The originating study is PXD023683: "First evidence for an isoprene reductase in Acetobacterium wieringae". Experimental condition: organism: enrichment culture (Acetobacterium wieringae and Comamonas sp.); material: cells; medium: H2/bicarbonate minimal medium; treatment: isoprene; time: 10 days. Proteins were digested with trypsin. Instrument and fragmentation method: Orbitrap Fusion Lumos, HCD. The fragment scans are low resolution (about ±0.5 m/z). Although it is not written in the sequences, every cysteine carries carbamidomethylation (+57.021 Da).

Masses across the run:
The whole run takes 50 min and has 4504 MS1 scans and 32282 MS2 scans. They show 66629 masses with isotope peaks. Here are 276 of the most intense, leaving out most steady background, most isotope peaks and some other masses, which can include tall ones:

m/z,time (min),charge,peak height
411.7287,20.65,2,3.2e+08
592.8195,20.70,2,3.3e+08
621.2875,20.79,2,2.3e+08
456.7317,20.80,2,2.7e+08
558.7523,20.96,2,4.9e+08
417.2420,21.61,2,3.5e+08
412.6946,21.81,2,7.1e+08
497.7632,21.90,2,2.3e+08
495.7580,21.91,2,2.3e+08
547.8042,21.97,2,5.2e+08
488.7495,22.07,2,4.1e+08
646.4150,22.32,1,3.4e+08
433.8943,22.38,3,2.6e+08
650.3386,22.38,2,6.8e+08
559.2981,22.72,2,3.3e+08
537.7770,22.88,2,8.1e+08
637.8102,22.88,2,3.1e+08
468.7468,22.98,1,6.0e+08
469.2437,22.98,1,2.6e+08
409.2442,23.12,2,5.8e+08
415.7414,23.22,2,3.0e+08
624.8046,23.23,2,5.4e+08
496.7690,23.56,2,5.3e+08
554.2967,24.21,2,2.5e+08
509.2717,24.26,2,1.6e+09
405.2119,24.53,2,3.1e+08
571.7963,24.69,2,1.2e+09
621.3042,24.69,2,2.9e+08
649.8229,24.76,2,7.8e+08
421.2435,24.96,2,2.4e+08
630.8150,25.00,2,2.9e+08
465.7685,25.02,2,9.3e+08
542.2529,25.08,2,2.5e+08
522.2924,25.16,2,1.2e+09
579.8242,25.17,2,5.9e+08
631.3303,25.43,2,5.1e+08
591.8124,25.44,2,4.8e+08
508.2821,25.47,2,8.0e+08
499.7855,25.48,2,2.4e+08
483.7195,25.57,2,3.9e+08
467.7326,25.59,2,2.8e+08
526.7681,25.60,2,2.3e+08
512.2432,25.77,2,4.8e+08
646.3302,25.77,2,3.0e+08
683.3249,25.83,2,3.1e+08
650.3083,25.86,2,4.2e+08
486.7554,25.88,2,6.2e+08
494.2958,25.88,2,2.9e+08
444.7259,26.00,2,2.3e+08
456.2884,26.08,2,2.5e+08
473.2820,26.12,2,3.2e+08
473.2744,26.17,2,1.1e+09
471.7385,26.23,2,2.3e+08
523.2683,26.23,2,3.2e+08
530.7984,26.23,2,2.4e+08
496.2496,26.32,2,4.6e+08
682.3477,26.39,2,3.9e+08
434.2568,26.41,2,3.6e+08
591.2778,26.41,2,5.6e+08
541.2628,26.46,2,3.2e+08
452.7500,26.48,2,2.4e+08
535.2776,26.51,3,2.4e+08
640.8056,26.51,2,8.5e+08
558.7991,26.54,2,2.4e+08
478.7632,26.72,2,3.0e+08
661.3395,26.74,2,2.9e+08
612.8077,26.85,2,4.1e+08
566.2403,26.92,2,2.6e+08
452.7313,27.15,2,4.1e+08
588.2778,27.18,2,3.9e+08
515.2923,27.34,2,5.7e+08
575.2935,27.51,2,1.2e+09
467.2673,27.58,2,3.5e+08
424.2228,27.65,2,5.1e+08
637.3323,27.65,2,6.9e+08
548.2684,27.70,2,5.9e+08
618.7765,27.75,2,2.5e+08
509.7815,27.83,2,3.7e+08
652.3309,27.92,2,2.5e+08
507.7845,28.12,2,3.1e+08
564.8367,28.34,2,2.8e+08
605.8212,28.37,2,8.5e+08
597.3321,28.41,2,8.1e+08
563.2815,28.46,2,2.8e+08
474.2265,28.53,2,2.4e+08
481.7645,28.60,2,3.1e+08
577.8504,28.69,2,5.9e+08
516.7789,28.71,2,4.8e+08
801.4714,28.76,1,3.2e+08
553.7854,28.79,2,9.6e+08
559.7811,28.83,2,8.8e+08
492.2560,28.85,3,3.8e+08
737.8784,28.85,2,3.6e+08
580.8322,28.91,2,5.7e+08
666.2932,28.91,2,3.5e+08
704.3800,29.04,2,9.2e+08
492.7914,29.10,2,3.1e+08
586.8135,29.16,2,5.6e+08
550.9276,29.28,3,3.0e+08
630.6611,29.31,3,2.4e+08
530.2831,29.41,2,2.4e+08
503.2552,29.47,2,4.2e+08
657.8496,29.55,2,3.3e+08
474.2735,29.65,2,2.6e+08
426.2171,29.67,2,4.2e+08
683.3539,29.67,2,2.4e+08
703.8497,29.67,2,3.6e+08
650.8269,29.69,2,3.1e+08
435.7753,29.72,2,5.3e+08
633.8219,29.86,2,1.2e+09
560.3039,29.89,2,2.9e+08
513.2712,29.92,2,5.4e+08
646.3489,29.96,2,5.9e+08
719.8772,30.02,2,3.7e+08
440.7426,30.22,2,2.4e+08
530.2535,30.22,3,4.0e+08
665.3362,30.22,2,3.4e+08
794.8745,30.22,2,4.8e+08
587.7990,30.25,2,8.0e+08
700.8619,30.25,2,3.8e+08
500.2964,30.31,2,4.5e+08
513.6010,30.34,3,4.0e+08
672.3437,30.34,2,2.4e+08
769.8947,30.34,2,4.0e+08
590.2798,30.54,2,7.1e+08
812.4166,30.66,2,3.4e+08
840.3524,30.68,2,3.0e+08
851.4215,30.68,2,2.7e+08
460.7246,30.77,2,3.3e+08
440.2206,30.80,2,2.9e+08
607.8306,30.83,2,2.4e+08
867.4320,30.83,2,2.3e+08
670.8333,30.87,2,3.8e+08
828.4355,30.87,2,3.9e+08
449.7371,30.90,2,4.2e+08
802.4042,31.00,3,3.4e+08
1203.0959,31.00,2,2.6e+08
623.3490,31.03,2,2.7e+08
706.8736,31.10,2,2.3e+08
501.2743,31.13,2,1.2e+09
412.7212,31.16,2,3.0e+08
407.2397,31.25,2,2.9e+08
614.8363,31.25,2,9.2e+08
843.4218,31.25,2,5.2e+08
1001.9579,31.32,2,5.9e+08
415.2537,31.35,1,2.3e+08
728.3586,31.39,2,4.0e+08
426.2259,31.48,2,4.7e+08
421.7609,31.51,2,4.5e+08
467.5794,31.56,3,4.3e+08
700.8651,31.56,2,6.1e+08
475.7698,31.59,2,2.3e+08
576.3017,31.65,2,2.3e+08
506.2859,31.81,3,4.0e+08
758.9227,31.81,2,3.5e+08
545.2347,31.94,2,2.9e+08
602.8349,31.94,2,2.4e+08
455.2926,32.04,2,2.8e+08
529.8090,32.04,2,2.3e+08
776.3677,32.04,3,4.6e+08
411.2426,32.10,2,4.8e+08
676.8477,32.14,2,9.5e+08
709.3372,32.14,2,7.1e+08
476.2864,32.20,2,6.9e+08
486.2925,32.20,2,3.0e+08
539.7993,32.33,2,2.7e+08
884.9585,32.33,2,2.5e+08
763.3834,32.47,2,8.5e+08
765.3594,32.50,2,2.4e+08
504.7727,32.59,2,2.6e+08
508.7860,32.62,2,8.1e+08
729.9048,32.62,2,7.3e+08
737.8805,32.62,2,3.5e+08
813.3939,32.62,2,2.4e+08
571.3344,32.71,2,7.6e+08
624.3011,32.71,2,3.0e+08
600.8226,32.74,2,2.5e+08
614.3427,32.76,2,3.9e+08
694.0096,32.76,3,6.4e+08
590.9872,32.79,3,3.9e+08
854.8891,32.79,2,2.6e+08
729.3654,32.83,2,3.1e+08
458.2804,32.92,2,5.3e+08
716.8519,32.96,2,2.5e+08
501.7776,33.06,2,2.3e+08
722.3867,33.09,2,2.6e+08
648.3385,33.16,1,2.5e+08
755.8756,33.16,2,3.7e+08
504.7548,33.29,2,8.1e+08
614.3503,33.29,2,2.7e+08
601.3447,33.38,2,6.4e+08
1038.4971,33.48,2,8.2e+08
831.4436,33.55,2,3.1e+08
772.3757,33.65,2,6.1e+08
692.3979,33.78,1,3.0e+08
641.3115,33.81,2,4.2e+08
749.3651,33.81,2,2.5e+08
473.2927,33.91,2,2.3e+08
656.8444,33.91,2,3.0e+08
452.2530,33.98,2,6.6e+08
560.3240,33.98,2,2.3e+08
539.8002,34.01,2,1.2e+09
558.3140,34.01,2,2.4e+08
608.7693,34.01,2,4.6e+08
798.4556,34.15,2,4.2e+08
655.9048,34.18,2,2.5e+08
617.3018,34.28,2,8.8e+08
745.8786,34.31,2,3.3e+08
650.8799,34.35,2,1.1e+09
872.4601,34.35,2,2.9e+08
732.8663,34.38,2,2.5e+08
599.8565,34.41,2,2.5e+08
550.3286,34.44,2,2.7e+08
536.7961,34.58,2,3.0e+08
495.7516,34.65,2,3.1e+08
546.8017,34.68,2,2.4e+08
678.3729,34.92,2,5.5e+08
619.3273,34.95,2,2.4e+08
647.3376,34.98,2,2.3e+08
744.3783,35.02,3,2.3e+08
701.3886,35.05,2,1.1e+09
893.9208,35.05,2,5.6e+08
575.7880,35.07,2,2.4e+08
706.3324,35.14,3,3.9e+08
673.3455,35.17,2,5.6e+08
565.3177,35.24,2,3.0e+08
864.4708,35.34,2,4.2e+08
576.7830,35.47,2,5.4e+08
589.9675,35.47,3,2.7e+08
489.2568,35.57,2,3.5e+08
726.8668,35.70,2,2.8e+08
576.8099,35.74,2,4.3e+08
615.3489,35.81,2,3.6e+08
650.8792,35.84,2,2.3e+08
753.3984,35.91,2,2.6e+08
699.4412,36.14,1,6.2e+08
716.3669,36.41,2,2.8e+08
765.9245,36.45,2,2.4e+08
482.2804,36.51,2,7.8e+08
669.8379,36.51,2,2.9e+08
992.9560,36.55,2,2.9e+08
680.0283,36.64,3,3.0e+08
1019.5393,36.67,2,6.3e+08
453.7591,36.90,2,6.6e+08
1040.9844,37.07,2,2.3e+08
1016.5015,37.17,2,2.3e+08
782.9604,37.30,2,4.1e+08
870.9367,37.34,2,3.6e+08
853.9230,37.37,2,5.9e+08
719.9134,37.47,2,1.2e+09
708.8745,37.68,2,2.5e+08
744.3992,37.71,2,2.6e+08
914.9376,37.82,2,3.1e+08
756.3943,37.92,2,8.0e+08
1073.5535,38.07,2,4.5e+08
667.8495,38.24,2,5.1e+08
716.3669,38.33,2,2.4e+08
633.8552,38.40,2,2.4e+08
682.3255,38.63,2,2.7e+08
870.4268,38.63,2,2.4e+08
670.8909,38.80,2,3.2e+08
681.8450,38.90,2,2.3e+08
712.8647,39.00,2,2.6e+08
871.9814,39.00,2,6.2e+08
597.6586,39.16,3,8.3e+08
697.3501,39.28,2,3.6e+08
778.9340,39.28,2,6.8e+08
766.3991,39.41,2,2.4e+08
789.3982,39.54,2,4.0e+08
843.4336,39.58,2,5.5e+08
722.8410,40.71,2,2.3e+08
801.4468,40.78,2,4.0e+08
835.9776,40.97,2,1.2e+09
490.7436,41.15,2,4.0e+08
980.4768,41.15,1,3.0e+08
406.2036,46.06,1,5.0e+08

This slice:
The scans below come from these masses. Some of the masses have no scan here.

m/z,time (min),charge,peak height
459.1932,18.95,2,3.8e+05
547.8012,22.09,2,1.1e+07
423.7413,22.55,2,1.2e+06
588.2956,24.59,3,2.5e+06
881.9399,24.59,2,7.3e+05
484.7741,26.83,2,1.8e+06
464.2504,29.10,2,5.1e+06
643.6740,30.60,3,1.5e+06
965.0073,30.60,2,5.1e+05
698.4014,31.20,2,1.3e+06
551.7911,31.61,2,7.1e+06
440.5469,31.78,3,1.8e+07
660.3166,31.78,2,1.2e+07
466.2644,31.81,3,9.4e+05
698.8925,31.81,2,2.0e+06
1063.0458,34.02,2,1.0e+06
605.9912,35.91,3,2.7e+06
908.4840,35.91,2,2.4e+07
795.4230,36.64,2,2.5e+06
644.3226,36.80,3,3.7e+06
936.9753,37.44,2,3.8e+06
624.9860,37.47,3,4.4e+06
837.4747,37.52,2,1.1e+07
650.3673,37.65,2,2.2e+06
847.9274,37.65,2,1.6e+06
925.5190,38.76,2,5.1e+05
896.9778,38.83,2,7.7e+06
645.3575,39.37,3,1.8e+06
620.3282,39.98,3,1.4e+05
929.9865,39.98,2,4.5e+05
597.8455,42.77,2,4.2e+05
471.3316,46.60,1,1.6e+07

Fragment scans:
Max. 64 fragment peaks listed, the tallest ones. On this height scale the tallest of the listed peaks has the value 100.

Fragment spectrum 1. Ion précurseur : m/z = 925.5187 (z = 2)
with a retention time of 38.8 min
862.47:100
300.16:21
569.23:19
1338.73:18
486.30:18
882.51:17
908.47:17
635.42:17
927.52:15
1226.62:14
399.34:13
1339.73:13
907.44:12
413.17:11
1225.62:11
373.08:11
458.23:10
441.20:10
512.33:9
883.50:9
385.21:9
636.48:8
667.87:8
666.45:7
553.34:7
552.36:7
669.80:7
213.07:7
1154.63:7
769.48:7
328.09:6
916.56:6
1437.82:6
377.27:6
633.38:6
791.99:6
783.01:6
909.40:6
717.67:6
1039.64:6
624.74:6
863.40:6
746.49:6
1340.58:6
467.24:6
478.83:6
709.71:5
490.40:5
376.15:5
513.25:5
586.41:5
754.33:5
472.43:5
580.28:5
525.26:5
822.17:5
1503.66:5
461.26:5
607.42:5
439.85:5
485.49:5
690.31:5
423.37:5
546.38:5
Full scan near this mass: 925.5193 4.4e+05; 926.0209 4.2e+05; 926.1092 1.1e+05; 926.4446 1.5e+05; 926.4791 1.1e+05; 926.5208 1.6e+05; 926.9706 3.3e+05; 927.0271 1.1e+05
Annotated peaks:
423.37  y3 +YIK
635.42  y5 +PD
1039.64  y8 +LYK
1154.63  y9 +D
1225.62  y10 +A
1338.73  y11 +L
669.80  y11++
1437.82  y12 +V
300.16  b3 +IAD
413.17  b4 +L
512.33  b5 +V
746.49  y6-NH3
908.47  y7-H2O
607.42  b6-H2O
385.21  a4
916.56  p-H2O++
636.48  y5 M+1
1339.73  y11 M+1
Proposed peptide: IADLVLADLYKPDYIK (0.99)

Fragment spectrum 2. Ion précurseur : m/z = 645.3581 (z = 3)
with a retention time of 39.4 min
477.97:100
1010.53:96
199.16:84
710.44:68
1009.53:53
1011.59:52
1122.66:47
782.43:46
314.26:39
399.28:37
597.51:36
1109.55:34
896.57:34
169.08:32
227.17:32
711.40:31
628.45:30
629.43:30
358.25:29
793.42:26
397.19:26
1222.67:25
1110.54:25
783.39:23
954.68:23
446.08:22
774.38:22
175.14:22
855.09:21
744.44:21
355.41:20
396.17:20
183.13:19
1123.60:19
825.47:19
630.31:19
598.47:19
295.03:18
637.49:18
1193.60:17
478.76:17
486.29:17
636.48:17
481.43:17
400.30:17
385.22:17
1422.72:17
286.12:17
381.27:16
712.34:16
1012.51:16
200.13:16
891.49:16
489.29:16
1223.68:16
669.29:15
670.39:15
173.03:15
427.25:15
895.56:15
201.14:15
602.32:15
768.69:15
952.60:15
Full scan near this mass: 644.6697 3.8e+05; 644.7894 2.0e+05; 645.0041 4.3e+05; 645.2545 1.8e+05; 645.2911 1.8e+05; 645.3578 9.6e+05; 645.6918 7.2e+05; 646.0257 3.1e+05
Annotated peaks:
710.44  y6
825.47  y7 +D
896.57  y8 +A
1010.53  y9 +N
1109.55  y10 +V
1222.67  y11 +L
227.17  b2 +LI
199.16  a2
381.27  b4-H2O or y3-H2O
399.28  b4 or y3
768.69  b15++ or y14++
1422.72  y13 or b14
711.40  y6 M+1
1011.59  y9 M+1
1110.54  y10 M+1
1223.68  y11 M+1
Proposed peptide: LITAIAELVNADPTLHDK (0.99)

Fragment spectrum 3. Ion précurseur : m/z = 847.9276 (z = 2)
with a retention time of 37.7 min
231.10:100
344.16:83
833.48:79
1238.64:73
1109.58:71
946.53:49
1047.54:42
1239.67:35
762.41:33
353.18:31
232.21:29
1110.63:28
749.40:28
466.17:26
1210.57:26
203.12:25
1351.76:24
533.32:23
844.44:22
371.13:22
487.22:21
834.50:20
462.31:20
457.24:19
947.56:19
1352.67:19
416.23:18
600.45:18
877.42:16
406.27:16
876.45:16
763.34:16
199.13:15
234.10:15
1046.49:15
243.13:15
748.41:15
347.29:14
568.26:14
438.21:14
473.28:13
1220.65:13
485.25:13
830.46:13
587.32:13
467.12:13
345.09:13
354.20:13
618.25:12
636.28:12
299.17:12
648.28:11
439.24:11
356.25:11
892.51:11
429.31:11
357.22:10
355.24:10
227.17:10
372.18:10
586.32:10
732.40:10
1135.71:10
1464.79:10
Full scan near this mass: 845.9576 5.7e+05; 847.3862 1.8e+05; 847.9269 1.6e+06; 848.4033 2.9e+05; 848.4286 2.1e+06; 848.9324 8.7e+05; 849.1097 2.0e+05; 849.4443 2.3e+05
Annotated peaks:
234.10  y2 +SK
347.29  y3 +I
462.31  y4 +D
533.32  y5 +A
648.28  y6 +D
762.41  y7 +N
833.48  y8 +A
946.53  y9 +I
1109.58  y10 +Y
1238.64  y11 +E
1351.76  y12 +I
1464.79  y13 +L
231.10  b2 +TE
344.16  b3 +L
457.24  b4 +I
586.32  b5 +E
749.40  b6 +Y
1047.54  b9 +IAN
1220.65  y11-H2O
568.26  b5-H2O
844.44  b7-H2O
203.12  a2
429.31  a4
763.34  y7 M+1
834.50  y8 M+1
947.56  y9 M+1
1110.63  y10 M+1
1239.67  y11 M+1
1352.67  y12 M+1
Proposed peptide: TELIEYIANDADISK (0.99)

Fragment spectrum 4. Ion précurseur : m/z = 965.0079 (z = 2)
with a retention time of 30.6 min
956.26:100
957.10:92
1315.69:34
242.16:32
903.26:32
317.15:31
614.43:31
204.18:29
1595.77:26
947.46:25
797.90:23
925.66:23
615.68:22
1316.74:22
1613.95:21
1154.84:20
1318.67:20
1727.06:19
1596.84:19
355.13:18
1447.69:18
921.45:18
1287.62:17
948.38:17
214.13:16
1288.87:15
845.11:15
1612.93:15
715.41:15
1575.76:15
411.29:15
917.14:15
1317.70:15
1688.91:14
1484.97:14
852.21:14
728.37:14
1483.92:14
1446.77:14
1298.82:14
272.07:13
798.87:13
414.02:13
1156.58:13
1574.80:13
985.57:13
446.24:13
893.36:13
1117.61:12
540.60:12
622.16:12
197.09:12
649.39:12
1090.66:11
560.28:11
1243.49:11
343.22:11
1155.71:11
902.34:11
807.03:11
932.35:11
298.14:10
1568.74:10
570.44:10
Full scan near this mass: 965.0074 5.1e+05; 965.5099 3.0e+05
Annotated peaks:
204.18  y2 +GK
317.15  y3 +I
446.24  y4 +E
614.43  y6 +PA
715.41  y7 +T
1154.84  y11
1446.77  y13 +EY
1574.80  y14 +Q
242.16  b2 +QL
355.13  b3 +L
1117.61  b9
1315.69  b11 +PT
1483.92  b13 +PA
1612.93  b14 +E
807.03  b14++
1595.77  b14-NH3
214.13  a2
956.26  p-H2O++
1155.71  y11 M+1
1316.74  b11 M+1
1484.97  b13 M+1
1575.76  y14 M+1
1596.84  b14-NH3 M+1
Proposed peptide: QLLQEYGREPTPAEIGK (0.99)

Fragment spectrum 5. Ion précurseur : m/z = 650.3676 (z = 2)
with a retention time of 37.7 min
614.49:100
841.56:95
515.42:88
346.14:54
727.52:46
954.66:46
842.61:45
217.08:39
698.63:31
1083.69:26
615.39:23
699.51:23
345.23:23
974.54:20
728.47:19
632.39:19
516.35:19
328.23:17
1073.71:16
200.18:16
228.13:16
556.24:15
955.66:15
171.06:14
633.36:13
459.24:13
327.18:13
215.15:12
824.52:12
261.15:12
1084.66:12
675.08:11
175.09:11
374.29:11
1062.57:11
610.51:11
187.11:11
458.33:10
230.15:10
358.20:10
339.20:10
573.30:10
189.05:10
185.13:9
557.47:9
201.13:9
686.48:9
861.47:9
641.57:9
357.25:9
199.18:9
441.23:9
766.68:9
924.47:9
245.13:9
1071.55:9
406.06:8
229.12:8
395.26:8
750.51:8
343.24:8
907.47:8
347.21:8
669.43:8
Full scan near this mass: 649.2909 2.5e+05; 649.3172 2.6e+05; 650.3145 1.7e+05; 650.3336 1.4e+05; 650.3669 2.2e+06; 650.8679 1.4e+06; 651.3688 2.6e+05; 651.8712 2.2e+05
Annotated peaks:
175.09  y1 +R
345.23  y3 +GI
458.33  y4 +I
515.42  y5 +G
614.49  y6 +V
727.52  y7 +L
841.56  y8 +N
954.66  y9 +L
1083.69  y10 +E
217.08  b2 +TD
346.14  b3 +E
459.24  b4 +L
573.30  b5 +N
686.48  b6 +L
199.18  b2-H2O
441.23  b4-H2O
556.24  b5-NH3
669.43  b6-NH3
189.05  a2
328.23  y3-NH3 or b3-H2O
824.52  y8-NH3 or b8-H2O
641.57  p-H2O++
516.35  y5 M+1
615.39  y6 M+1
728.47  y7 M+1
842.61  y8 M+1
955.66  y9 M+1
1084.66  y10 M+1
Proposed peptide: TDELNLVGIGIR (0.99)

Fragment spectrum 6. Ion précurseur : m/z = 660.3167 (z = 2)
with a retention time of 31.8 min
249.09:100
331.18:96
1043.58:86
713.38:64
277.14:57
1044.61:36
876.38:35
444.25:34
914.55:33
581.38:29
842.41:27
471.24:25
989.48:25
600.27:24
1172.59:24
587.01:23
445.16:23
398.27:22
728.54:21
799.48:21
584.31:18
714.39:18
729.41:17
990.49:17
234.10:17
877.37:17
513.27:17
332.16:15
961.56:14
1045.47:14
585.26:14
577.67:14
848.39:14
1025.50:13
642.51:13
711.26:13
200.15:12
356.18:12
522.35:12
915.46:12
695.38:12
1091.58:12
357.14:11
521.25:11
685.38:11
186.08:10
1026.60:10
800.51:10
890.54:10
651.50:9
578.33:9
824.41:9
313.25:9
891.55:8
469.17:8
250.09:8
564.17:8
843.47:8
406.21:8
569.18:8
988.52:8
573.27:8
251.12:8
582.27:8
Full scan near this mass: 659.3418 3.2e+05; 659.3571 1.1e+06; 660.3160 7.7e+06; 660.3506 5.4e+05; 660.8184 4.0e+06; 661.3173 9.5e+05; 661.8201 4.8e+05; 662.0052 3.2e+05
Annotated peaks:
234.10  y2 +SK
331.18  y3 +P
444.25  y4 +L
581.38  y5 +H
728.54  y6 +F
799.48  y7 +A
914.55  y8 +D
1043.58  y9 +E
522.35  y9++
1172.59  y10 +E
587.01  y10++
277.14  b2 +FE
406.21  b3 +E
521.25  b4 +D
876.38  b7 +AFH
989.48  b8 +L
313.25  y3-H2O
1025.50  y9-H2O
249.09  a2
848.39  a7
651.50  p-H2O++
582.27  y5 M+1
800.51  y7 M+1
877.37  b7 M+1
915.46  y8 M+1
990.49  b8 M+1
1026.60  y9-H2O M+1
1044.61  y9 M+1
Proposed peptide: FEEDAFHLPSK (0.99)

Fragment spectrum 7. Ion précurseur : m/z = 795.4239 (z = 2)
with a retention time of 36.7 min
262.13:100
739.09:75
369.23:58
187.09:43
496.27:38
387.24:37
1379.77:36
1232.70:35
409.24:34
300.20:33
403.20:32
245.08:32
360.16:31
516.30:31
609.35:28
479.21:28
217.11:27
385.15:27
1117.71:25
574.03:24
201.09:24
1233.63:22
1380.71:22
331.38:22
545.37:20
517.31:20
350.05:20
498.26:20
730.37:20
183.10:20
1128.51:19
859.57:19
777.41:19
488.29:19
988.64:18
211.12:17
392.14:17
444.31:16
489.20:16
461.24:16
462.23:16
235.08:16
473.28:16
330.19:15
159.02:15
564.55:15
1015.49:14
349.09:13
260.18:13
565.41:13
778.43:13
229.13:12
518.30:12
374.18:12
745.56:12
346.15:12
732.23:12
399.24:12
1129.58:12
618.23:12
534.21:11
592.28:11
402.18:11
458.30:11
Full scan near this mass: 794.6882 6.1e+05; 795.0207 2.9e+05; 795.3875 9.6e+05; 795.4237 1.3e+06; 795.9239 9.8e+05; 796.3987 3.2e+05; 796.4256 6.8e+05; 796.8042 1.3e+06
Annotated peaks:
260.18  y2 +IK
331.38  y3 +A
444.31  y4 +I
545.37  y5 +T
745.56  y7 +TV
859.57  y8 +N
988.64  y9 +E
1117.71  y10 +E
1232.70  y11 +D
1379.77  y12 +F
739.09  y13++ +P
211.12  b2 +LP
473.28  b4 +FD
1128.51  b10-H2O
330.19  a3
1233.63  y11 M+1
1380.71  y12 M+1
Proposed peptide: LPFDEENTVTIAIK (0.99)

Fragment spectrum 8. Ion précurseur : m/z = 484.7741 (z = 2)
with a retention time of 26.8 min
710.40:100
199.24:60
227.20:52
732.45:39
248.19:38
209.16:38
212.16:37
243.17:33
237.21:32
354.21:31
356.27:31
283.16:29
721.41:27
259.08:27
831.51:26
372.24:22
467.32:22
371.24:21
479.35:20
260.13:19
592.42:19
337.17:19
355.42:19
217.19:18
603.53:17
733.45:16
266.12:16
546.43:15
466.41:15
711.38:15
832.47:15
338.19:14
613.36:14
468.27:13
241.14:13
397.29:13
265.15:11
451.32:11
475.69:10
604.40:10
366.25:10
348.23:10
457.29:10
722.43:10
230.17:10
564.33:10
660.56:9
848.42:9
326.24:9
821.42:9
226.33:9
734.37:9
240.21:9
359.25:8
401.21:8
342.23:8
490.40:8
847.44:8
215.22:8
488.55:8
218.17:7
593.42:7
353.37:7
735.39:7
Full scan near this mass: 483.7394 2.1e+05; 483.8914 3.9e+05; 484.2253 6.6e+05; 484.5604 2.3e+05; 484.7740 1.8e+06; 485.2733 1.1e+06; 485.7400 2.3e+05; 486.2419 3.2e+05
Annotated peaks:
248.19  y2 +TK
490.40  y4 +LE
603.53  y5 +L
732.45  y6 +E
831.51  y7 +V
237.21  b2 +HV
366.25  b3 +E
479.35  b4 +L
592.42  b5 +L
721.41  b6 +E
230.17  y2-H2O
359.25  y3-H2O
348.23  b3-H2O
209.16  a2
593.42  b5 M+1
722.43  b6 M+1
733.45  y6 M+1
832.47  y7 M+1
Proposed peptide: HVELLETK (0.99)

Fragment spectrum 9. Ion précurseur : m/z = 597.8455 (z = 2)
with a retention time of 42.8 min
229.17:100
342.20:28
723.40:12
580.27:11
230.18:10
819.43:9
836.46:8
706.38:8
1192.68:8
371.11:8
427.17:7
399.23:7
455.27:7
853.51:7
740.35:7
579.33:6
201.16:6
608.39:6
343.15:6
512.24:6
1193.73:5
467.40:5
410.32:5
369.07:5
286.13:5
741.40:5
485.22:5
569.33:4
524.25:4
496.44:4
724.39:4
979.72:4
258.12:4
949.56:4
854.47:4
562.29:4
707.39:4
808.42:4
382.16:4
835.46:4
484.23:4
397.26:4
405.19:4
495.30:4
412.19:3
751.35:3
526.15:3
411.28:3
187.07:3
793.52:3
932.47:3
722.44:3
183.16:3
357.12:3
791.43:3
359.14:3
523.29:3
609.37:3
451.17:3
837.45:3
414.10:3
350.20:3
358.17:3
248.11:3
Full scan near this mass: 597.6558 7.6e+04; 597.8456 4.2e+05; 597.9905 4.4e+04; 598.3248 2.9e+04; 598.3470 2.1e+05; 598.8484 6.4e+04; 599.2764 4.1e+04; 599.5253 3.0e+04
Annotated peaks:
229.17  y2 +PL
512.24  y5 +GIL
569.33  b5
608.39  y6-H2O
201.16  a2
427.17  a4
342.20  b3 or y3
723.40  y7-NH3 or b7-NH3
836.46  b8-NH3 or y8-NH3
Proposed peptide: NNLINNGILPL (0.99)

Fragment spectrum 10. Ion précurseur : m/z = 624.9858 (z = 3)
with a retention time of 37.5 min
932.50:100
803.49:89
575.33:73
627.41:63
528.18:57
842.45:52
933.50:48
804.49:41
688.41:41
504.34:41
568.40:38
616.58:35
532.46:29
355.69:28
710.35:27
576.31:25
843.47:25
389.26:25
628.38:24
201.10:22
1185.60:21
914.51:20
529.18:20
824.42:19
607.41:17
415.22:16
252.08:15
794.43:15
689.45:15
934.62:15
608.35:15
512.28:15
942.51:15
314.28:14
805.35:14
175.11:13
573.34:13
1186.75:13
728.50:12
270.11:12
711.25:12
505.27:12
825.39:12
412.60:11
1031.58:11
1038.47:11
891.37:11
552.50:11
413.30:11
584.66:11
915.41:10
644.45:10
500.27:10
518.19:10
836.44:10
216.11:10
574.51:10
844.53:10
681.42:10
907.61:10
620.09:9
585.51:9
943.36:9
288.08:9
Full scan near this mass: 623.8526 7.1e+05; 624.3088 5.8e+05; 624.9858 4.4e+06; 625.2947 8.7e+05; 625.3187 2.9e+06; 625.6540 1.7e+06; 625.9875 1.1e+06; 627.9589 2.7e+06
Annotated peaks:
175.11  y1 +R
389.26  y3 +TI
504.34  y4 +D
575.33  y5 +A
688.41  y6 +L
803.49  y7 +D
932.50  y8 +E
1031.58  y9 +V
573.34  y10++ +N
252.08  b2 +HN
415.22  b3 +Y
528.18  b4 +L
627.41  b5 +V
314.28  b5++
728.50  b6 +T
842.45  b7 +N
1185.60  b10 +VED
914.51  y8-H2O
710.35  b6-H2O
824.42  b7-H2O
500.27  a4
505.27  y4 M+1
529.18  b4 M+1
576.31  y5 M+1
628.38  b5 M+1
689.45  y6 M+1
711.25  b6-H2O M+1
804.49  y7 M+1
843.47  b7 M+1
915.41  y8-H2O M+1
933.50  y8 M+1
1186.75  b10 M+1
Proposed peptide: HNYLVTNVEDLADTIR (0.99)

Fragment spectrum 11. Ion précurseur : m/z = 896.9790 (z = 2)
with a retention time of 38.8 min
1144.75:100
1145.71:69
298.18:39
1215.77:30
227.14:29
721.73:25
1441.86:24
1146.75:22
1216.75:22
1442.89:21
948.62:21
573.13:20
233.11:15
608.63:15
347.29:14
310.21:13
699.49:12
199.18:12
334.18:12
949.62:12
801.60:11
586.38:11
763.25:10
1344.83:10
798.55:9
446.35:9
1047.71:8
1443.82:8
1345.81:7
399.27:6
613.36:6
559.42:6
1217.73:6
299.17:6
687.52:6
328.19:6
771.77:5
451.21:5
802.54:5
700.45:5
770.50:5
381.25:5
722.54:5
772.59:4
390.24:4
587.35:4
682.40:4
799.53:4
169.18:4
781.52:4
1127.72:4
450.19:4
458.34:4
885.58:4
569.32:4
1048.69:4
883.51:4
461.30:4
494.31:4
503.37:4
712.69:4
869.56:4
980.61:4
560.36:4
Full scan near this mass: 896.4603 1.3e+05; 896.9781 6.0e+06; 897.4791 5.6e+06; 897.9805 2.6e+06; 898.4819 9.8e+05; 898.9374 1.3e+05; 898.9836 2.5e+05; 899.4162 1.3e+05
Annotated peaks:
347.29  y3 +SLK
446.35  y4 +V
559.42  y5 +I
687.52  y6 +Q
801.60  y7 +N
948.62  y8 +F
1047.71  y9 +V
1144.75  y10 +P
573.13  y10++
1215.77  y11 +A
608.63  y11++
1344.83  y12 +E
1441.86  y13 +P
721.73  y13++
1127.72  y10-NH3
233.11  b2-H2O
334.18  b3-H2O
802.54  y7 M+1
949.62  y8 M+1
1048.69  y9 M+1
1145.71  y10 M+1
1216.75  y11 M+1
1345.81  y12 M+1
1442.89  y13 M+1
Proposed peptide: YSTPEAPVFNQIVSLK (0.99)

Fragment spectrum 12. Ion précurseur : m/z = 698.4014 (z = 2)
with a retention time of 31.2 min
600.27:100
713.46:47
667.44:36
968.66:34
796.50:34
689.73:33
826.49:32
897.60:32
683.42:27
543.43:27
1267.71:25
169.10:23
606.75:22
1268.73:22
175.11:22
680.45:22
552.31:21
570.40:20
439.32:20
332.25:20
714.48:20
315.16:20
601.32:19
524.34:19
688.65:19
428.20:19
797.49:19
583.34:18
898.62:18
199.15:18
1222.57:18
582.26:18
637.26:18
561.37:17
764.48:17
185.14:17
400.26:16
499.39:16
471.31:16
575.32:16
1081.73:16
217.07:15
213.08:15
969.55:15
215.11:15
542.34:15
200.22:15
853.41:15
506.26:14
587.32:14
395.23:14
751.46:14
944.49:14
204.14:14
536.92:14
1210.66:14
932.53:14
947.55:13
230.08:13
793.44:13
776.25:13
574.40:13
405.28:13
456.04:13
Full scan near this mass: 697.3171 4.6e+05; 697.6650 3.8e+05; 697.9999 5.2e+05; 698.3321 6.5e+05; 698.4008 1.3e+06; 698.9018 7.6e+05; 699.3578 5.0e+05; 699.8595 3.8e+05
Annotated peaks:
204.14  y2 +GK
332.25  y4 +GA
543.43  y6 +PN
600.27  y7 +G
713.46  y8 +I
826.49  y9 +L
897.60  y10 +A
968.66  y11 +A
1081.73  y12 +L
1210.66  y13 +E
1267.71  y14 +G
315.16  b3 +KGE
428.20  b4 +L
499.39  b5 +A
570.40  b6 +A
683.42  b7 +L
796.50  b8 +I
853.41  b9 +G
583.34  y7-NH3
169.10  b2-NH3
552.31  b6-H2O
932.53  b10-H2O
400.26  a4
471.31  a5
542.34  a6
689.73  p-H2O++
601.32  y7 M+1
714.48  y8 M+1
797.49  b8 M+1
898.62  y10 M+1
969.55  y11 M+1
1268.73  y14 M+1
Proposed peptide: KGELAALIGPNGAGK (0.99)

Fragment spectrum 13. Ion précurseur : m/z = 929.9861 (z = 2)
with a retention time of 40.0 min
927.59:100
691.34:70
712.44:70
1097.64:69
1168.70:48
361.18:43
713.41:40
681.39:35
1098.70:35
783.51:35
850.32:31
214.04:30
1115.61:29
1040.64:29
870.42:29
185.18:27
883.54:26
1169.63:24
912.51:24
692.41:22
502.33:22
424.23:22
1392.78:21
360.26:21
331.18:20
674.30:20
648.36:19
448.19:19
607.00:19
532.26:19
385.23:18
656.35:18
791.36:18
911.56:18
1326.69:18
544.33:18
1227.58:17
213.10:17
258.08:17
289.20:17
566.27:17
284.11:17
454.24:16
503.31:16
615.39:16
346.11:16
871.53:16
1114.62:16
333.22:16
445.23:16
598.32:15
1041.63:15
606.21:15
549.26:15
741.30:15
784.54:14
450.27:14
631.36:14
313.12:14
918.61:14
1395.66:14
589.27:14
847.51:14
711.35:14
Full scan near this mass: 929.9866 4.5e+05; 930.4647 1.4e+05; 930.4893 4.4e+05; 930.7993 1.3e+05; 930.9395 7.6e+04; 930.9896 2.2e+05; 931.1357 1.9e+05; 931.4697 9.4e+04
Annotated peaks:
289.20  y3 +AAK
360.26  y4 +A
502.33  y6 +AA
615.39  y7 +I
712.44  y8 +P
783.51  y9 +A
870.42  y10 +S
927.59  y11 +G
1040.64  y12 +L
1097.64  y13 +G
549.26  y13++
1168.70  y14 +A
214.04  b2 +[Carbamyl]-GI
361.18  b3 +F
448.19  b4 +S
691.34  b6 +NE
544.33  b5-H2O
674.30  b6-NH3
1227.58  b13-NH3
333.22  a3
791.36  a8
692.41  b6 M+1
713.41  y8 M+1
784.54  y9 M+1
871.53  y10 M+1
1041.63  y12 M+1
1098.70  y13 M+1
1169.63  y14 M+1
Proposed peptide: [Carbamyl]-GIFSNEAGLGSAPIAAAAAK (0.85)

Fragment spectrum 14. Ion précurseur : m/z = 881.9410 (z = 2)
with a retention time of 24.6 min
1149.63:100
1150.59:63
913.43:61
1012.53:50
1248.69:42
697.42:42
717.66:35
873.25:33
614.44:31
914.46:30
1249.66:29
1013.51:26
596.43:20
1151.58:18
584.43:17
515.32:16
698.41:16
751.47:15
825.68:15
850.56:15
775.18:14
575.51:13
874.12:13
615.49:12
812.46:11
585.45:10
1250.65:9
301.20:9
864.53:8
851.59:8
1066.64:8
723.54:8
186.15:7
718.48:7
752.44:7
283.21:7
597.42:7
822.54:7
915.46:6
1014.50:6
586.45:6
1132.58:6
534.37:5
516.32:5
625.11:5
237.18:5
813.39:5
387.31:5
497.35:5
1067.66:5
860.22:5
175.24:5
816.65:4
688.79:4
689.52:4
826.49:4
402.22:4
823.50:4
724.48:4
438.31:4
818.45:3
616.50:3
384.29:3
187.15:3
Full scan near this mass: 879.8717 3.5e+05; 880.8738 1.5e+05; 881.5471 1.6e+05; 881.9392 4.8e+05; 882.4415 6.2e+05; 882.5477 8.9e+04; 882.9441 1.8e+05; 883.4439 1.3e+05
Annotated peaks:
175.24  y1 +R
534.37  y5
697.42  y6 +Y
812.46  y7 +D
913.43  y8 +T
1012.53  y9 +V
1149.63  y10 +H
575.51  y10++
1248.69  y11 +V
625.11  y11++
717.66  y13++ +GK
775.18  y14++ +D
825.68  y15++ +T
387.31  b4
515.32  b5 +K
614.44  b6 +V
751.47  b7 +H
850.56  b8 +V
1066.64  b10 +TD
1132.58  y10-NH3
497.35  b5-H2O
596.43  b6-H2O
723.54  a7
822.54  a8
873.25  p-H2O++
615.49  b6 M+1
698.41  y6 M+1
752.44  b7 M+1
813.39  y7 M+1
851.59  b8 M+1
914.46  y8 M+1
1013.51  y9 M+1
1067.66  b10 M+1
1150.59  y10 M+1
1249.66  y11 M+1
Proposed peptide: LTDGKVHVTDYSNASR (0.99)

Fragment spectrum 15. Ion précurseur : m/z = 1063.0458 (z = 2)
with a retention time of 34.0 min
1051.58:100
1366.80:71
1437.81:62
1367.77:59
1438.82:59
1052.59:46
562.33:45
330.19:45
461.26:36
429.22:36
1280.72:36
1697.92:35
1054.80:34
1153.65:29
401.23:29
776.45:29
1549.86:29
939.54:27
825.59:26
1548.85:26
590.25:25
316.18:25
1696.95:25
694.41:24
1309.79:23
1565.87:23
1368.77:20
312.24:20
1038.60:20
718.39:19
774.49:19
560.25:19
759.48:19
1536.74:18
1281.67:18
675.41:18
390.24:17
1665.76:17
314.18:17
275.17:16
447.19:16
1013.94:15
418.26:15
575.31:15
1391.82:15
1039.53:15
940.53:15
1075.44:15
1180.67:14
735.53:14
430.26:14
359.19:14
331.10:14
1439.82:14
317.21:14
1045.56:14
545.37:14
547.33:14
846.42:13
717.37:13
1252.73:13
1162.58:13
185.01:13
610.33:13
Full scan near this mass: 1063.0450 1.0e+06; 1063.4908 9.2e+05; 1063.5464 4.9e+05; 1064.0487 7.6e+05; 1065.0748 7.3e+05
Annotated peaks:
275.17  y2 +KK
390.24  y3 +D
461.26  y4 +A
562.33  y5 +T
675.41  y6 +I
776.45  y7 +T
939.54  y8 +Y
1038.60  y9 +V
1153.65  y10 +D
1252.73  y11 +V
1309.79  y12 +G
1366.80  y13 +G
1437.81  y14 +A
1565.87  y15 +Q
1696.95  y16 +M
330.19  b3 +ITD
429.22  b4 +V
560.25  b5 +M
545.37  y5-NH3
1548.85  y15-NH3
312.24  b3-H2O
401.23  a4
759.48  b7 or y7-NH3
430.26  b4 M+1
940.53  y8 M+1
1039.53  y9 M+1
1367.77  y13 M+1
1438.82  y14 M+1
1549.86  y15-NH3 M+1
Proposed peptide: ITDVMQAGGVDVYTITADKK (0.99)

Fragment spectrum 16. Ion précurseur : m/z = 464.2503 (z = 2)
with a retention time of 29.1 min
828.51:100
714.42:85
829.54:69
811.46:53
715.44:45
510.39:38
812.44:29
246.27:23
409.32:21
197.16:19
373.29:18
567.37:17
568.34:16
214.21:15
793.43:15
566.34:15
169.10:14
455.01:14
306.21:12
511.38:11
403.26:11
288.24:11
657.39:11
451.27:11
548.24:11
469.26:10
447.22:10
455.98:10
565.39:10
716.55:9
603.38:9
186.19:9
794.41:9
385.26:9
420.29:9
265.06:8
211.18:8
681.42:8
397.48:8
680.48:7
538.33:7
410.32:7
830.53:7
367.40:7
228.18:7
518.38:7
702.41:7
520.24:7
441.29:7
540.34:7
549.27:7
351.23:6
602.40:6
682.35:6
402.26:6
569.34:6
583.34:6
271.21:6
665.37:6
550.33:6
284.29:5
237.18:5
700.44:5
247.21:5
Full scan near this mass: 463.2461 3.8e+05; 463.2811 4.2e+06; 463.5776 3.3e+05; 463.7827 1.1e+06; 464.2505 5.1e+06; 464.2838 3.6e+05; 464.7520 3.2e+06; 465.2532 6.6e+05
Annotated peaks:
246.27  y2 +VK
409.32  y3 +Y
510.39  y4 +T
657.39  y5 +F
714.42  y6 +G
828.51  y7 +N
214.21  b2 +VN
271.21  b3 +G
682.35  b6 +FTY
228.18  y2-H2O
811.46  y7-NH3
197.16  b2-NH3
665.37  b6-NH3
186.19  a2
410.32  y3 M+1
511.38  y4 M+1
715.44  y6 M+1
812.44  y7-NH3 M+1
829.54  y7 M+1
Proposed peptide: VNGFTYVK (0.99)

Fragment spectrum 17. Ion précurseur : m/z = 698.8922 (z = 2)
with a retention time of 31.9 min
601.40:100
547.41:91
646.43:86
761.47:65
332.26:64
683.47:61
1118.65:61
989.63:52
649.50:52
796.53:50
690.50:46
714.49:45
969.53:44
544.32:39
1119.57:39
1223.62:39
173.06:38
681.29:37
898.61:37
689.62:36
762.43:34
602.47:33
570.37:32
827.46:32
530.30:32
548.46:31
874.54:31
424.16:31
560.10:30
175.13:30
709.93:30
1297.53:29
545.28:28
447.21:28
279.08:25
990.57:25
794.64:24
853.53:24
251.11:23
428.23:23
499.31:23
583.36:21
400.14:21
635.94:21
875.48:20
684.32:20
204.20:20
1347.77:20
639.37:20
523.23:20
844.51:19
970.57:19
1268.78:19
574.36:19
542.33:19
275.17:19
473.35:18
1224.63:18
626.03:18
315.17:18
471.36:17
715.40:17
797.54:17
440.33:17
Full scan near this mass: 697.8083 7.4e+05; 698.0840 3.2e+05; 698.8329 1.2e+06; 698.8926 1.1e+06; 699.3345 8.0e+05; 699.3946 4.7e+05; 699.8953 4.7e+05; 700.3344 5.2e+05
Compared with scan 12, the neutral mass is about 0.98 Da heavier. The peaks in common include scan 12's b4, b5, b6, b7, b8, b9, y2 and y4.
Annotated peaks:
204.20  y2 +GK
275.17  y3 +A
332.26  y4 +G
447.21  y5 +N[Deamidated]
544.32  y6 +P
601.40  y7 +G
714.49  y8 +I
827.46  y9 +L
898.61  y10 +A
969.53  y11 +A
1268.78  y14 +GEL
315.17  b3 +KGE
428.23  b4 +L
499.31  b5 +A
570.37  b6 +A
683.47  b7 +L
796.53  b8 +I
853.53  b9 +G
583.36  y7-H2O
471.36  a5
542.33  a6
626.03  b14++ or y14-H2O++
689.62  p-H2O++
602.47  y7 M+1
684.32  b7 M+1
715.40  y8 M+1
797.54  b8 M+1
970.57  y11 M+1
Proposed peptide: KGELAALIGPN[Deamidated]GAGK (0.98)

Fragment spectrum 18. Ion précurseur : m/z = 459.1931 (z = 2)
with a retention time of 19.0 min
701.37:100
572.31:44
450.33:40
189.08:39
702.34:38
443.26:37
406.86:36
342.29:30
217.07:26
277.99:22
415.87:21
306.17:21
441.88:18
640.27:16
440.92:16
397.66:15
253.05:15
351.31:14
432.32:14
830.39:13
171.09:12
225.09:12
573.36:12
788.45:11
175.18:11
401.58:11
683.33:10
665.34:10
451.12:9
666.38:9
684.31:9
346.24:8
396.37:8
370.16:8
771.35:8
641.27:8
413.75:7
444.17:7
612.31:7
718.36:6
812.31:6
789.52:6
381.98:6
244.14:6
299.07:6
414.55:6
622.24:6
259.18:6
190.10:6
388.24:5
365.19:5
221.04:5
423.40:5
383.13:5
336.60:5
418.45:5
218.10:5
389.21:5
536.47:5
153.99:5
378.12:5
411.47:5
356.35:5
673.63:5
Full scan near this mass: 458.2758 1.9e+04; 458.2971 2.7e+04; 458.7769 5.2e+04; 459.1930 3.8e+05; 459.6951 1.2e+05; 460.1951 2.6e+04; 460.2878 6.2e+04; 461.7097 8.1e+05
Annotated peaks:
175.18  y1 +R
306.17  y2 +M
443.26  y3 +H
572.31  y4 +E
701.37  y5 +E
351.31  y5++
830.39  y6 +E
415.87  y6++
217.07  b2 +SE
346.24  b3 +E
612.31  b5 +EH
683.33  y5-H2O
342.29  y5-H2O++
812.31  y6-H2O
406.86  y6-H2O++
189.08  a2
450.33  p-H2O++
444.17  y3 M+1
573.36  y4 M+1
702.34  y5 M+1
Proposed peptide: SEEEHMR (0.99)

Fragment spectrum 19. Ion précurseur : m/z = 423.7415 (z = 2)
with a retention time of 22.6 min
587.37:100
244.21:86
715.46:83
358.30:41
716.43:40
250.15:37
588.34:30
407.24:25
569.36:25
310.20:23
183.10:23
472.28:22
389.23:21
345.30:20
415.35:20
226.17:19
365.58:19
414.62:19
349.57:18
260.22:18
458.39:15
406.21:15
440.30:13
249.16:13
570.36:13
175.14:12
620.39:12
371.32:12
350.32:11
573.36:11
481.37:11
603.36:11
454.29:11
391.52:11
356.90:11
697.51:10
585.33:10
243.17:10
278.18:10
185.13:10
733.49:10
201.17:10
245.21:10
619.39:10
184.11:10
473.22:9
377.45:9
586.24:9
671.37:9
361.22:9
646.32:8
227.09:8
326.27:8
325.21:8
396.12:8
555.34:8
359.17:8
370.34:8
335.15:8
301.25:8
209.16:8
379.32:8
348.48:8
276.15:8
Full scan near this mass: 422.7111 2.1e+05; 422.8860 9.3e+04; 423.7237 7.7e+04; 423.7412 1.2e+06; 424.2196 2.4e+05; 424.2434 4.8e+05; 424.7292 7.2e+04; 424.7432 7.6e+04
Annotated peaks:
244.21  y2 +PK
345.30  y3 +T
458.39  y4 +L
587.37  y5 +E
715.46  y6 +K
358.30  y6++
260.22  b2 +MK
389.23  b3 +E
603.36  b5 +LT
226.17  y2-H2O
440.30  y4-H2O
569.36  y5-H2O
697.51  y6-H2O
243.17  b2-NH3
585.33  b5-H2O
361.22  a3
588.34  y5 M+1
716.43  y6 M+1
Proposed peptide: MKELTPK (0.99)

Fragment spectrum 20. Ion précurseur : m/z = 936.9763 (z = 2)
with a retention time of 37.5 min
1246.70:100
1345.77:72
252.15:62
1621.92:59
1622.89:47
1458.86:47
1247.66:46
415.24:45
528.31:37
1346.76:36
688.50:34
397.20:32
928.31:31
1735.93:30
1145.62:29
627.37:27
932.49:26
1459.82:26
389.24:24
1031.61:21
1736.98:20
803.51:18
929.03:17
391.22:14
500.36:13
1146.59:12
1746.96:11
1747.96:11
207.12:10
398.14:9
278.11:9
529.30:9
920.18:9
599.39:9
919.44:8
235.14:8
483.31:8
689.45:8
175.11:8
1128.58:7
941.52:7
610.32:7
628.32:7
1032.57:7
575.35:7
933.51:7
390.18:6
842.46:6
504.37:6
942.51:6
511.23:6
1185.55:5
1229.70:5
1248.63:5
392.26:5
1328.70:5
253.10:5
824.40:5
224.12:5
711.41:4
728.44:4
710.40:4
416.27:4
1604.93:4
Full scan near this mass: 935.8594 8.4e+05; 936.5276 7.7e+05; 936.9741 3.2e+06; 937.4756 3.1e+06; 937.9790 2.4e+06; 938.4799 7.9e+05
The same neutral mass as scan 10, at another charge and at about the same time. The peaks in common include scan 10's y1, y3, y4, y5, y6, y7, y8 and y9.
Annotated peaks:
175.11  y1 +R
389.24  y3 +TI
504.37  y4 +D
575.35  y5 +A
688.50  y6 +L
803.51  y7 +D
932.49  y8 +E
1031.61  y9 +V
1145.62  y10 +N
1246.70  y11 +T
1345.77  y12 +V
1458.86  y13 +L
1621.92  y14 +Y
1735.93  y15 +N
252.15  b2 +HN
415.24  b3 +Y
528.31  b4 +L
627.37  b5 +V
728.44  b6 +T
842.46  b7 +N
941.52  b8 +V
1185.55  b10 +ED
1128.58  y10-NH3
1229.70  y11-NH3
1328.70  y12-NH3
1604.93  y14-NH3
235.14  b2-NH3
397.20  b3-H2O
511.23  b4-NH3
610.32  b5-NH3
710.40  b6-H2O
711.41  b6-NH3
824.40  b7-H2O
224.12  a2
500.36  a4
599.39  a5
928.31  p-H2O++
390.18  y3 M+1
416.27  b3 M+1
529.30  b4 M+1
628.32  b5 M+1
689.45  y6 M+1
933.51  y8 M+1
1032.57  y9 M+1
1146.59  y10 M+1
1247.66  y11 M+1
1346.76  y12 M+1
1459.82  y13 M+1
1622.89  y14 M+1
1736.98  y15 M+1
Proposed peptide: HNYLVTNVEDLADTIR (0.99)

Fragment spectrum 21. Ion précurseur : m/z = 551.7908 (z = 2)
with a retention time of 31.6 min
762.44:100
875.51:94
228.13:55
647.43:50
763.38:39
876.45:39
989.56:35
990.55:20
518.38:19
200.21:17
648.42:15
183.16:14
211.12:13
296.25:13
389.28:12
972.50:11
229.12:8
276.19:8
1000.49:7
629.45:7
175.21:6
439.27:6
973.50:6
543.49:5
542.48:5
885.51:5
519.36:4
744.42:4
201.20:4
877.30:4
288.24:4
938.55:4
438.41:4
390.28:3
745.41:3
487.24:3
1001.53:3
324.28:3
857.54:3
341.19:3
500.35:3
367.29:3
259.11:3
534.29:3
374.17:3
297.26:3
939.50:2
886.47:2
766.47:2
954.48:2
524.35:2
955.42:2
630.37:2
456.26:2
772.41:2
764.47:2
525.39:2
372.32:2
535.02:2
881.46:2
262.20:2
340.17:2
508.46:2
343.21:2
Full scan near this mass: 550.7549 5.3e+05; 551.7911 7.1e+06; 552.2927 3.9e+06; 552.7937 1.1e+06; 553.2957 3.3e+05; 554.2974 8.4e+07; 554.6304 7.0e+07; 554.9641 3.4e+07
Annotated peaks:
175.21  y1 +R
276.19  y2 +T
389.28  y3 +L
518.38  y4 +E
647.43  y5 +E
762.44  y6 +D
875.51  y7 +I
989.56  y8 +N
228.13  b2 +LN
341.19  b3 +I
456.26  b4 +D
372.32  y3-NH3
500.35  y4-H2O
629.45  y5-H2O
744.42  y6-H2O
857.54  y7-H2O
972.50  y8-NH3
211.12  b2-NH3
324.28  b3-NH3
439.27  b4-NH3
200.21  a2
390.28  y3 M+1
519.36  y4 M+1
648.42  y5 M+1
763.38  y6 M+1
876.45  y7 M+1
973.50  y8-NH3 M+1
990.55  y8 M+1
Proposed peptide: LNIDEELTR (0.99)

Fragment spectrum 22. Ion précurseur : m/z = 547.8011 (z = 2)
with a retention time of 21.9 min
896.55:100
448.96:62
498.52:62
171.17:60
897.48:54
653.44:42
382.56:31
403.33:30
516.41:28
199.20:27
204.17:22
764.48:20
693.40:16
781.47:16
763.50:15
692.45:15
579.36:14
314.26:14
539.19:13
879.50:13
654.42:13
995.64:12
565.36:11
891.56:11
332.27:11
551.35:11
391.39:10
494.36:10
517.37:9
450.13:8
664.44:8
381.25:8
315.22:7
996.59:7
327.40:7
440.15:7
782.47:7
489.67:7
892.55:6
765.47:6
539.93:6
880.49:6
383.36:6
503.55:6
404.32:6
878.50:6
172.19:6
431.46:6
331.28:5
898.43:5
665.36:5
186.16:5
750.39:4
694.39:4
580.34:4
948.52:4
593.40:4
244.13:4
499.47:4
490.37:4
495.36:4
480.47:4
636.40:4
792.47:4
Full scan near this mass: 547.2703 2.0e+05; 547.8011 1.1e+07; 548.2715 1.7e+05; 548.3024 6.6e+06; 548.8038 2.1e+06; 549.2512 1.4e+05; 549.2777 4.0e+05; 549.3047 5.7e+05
Annotated peaks: -
Proposed peptide: no reliable match

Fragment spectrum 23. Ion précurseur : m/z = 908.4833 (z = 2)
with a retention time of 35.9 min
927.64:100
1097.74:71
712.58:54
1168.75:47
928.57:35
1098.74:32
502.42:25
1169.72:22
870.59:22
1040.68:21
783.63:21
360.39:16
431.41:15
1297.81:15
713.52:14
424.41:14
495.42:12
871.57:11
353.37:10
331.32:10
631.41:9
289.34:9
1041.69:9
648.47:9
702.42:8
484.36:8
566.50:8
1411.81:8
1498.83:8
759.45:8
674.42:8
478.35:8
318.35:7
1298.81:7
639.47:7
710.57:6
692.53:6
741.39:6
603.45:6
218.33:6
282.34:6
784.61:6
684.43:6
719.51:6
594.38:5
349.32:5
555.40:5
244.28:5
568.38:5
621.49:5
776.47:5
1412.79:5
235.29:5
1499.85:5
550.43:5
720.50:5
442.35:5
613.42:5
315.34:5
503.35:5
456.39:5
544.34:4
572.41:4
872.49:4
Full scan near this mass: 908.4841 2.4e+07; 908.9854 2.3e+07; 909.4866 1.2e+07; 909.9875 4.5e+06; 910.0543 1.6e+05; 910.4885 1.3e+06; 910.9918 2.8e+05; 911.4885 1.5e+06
Against scan 13, this peptide measures about 43.01 Da lighter. Shared peaks include that scan's y6, y8, y9, y10, y11, y12, y13 and y14. Shifted by that mass: that scan's b3 to 318.35, b6 to 648.47.
Annotated peaks:
218.33  y2 +AK
289.34  y3 +A
360.39  y4 +A
431.41  y5 +A
502.42  y6 +A
712.58  y8 +PI
783.63  y9 +A
870.59  y10 +S
927.64  y11 +G
1040.68  y12 +L
1097.74  y13 +G
1168.75  y14 +A
1297.81  y15 +E
1411.81  y16 +N
1498.83  y17 +S
318.35  b3 +GIF
648.47  b6 +SNE
719.51  b7 +A
776.47  b8 +G
484.36  y6-H2O
631.41  b6-NH3
702.42  b7-NH3
759.45  b8-NH3
503.35  y6 M+1
713.52  y8 M+1
784.61  y9 M+1
928.57  y11 M+1
1041.69  y12 M+1
1098.74  y13 M+1
1169.72  y14 M+1
1298.81  y15 M+1
1412.79  y16 M+1
1499.85  y17 M+1
Proposed peptide: GIFSNEAGLGSAPIAAAAAK (0.99)

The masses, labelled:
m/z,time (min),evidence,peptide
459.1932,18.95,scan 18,SEEEHMR
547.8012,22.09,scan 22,unknown
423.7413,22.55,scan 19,MKELTPK
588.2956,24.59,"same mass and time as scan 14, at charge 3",LTDGKVHVTDYSNASR
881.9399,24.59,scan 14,LTDGKVHVTDYSNASR
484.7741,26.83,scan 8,HVELLETK
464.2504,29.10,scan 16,VNGFTYVK
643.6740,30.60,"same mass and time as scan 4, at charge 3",QLLQEYGREPTPAEIGK
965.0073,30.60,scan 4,QLLQEYGREPTPAEIGK
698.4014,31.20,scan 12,KGELAALIGPNGAGK
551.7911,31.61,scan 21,LNIDEELTR
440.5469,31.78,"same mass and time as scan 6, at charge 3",FEEDAFHLPSK
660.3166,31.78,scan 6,FEEDAFHLPSK
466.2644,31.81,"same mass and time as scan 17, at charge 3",KGELAALIGPN[Deamidated]GAGK
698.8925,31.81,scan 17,KGELAALIGPN[Deamidated]GAGK
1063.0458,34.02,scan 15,ITDVMQAGGVDVYTITADKK
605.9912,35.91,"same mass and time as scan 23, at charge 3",GIFSNEAGLGSAPIAAAAAK
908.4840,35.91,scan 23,GIFSNEAGLGSAPIAAAAAK
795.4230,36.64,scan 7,LPFDEENTVTIAIK
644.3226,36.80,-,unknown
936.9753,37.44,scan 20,HNYLVTNVEDLADTIR
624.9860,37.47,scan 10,HNYLVTNVEDLADTIR
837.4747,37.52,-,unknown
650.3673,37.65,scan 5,TDELNLVGIGIR
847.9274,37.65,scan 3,TELIEYIANDADISK
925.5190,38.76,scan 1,IADLVLADLYKPDYIK
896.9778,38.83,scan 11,YSTPEAPVFNQIVSLK
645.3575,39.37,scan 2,LITAIAELVNADPTLHDK
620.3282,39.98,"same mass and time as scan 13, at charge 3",[Carbamyl]-GIFSNEAGLGSAPIAAAAAK
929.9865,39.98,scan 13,[Carbamyl]-GIFSNEAGLGSAPIAAAAAK
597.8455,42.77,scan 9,NNLINNGILPL
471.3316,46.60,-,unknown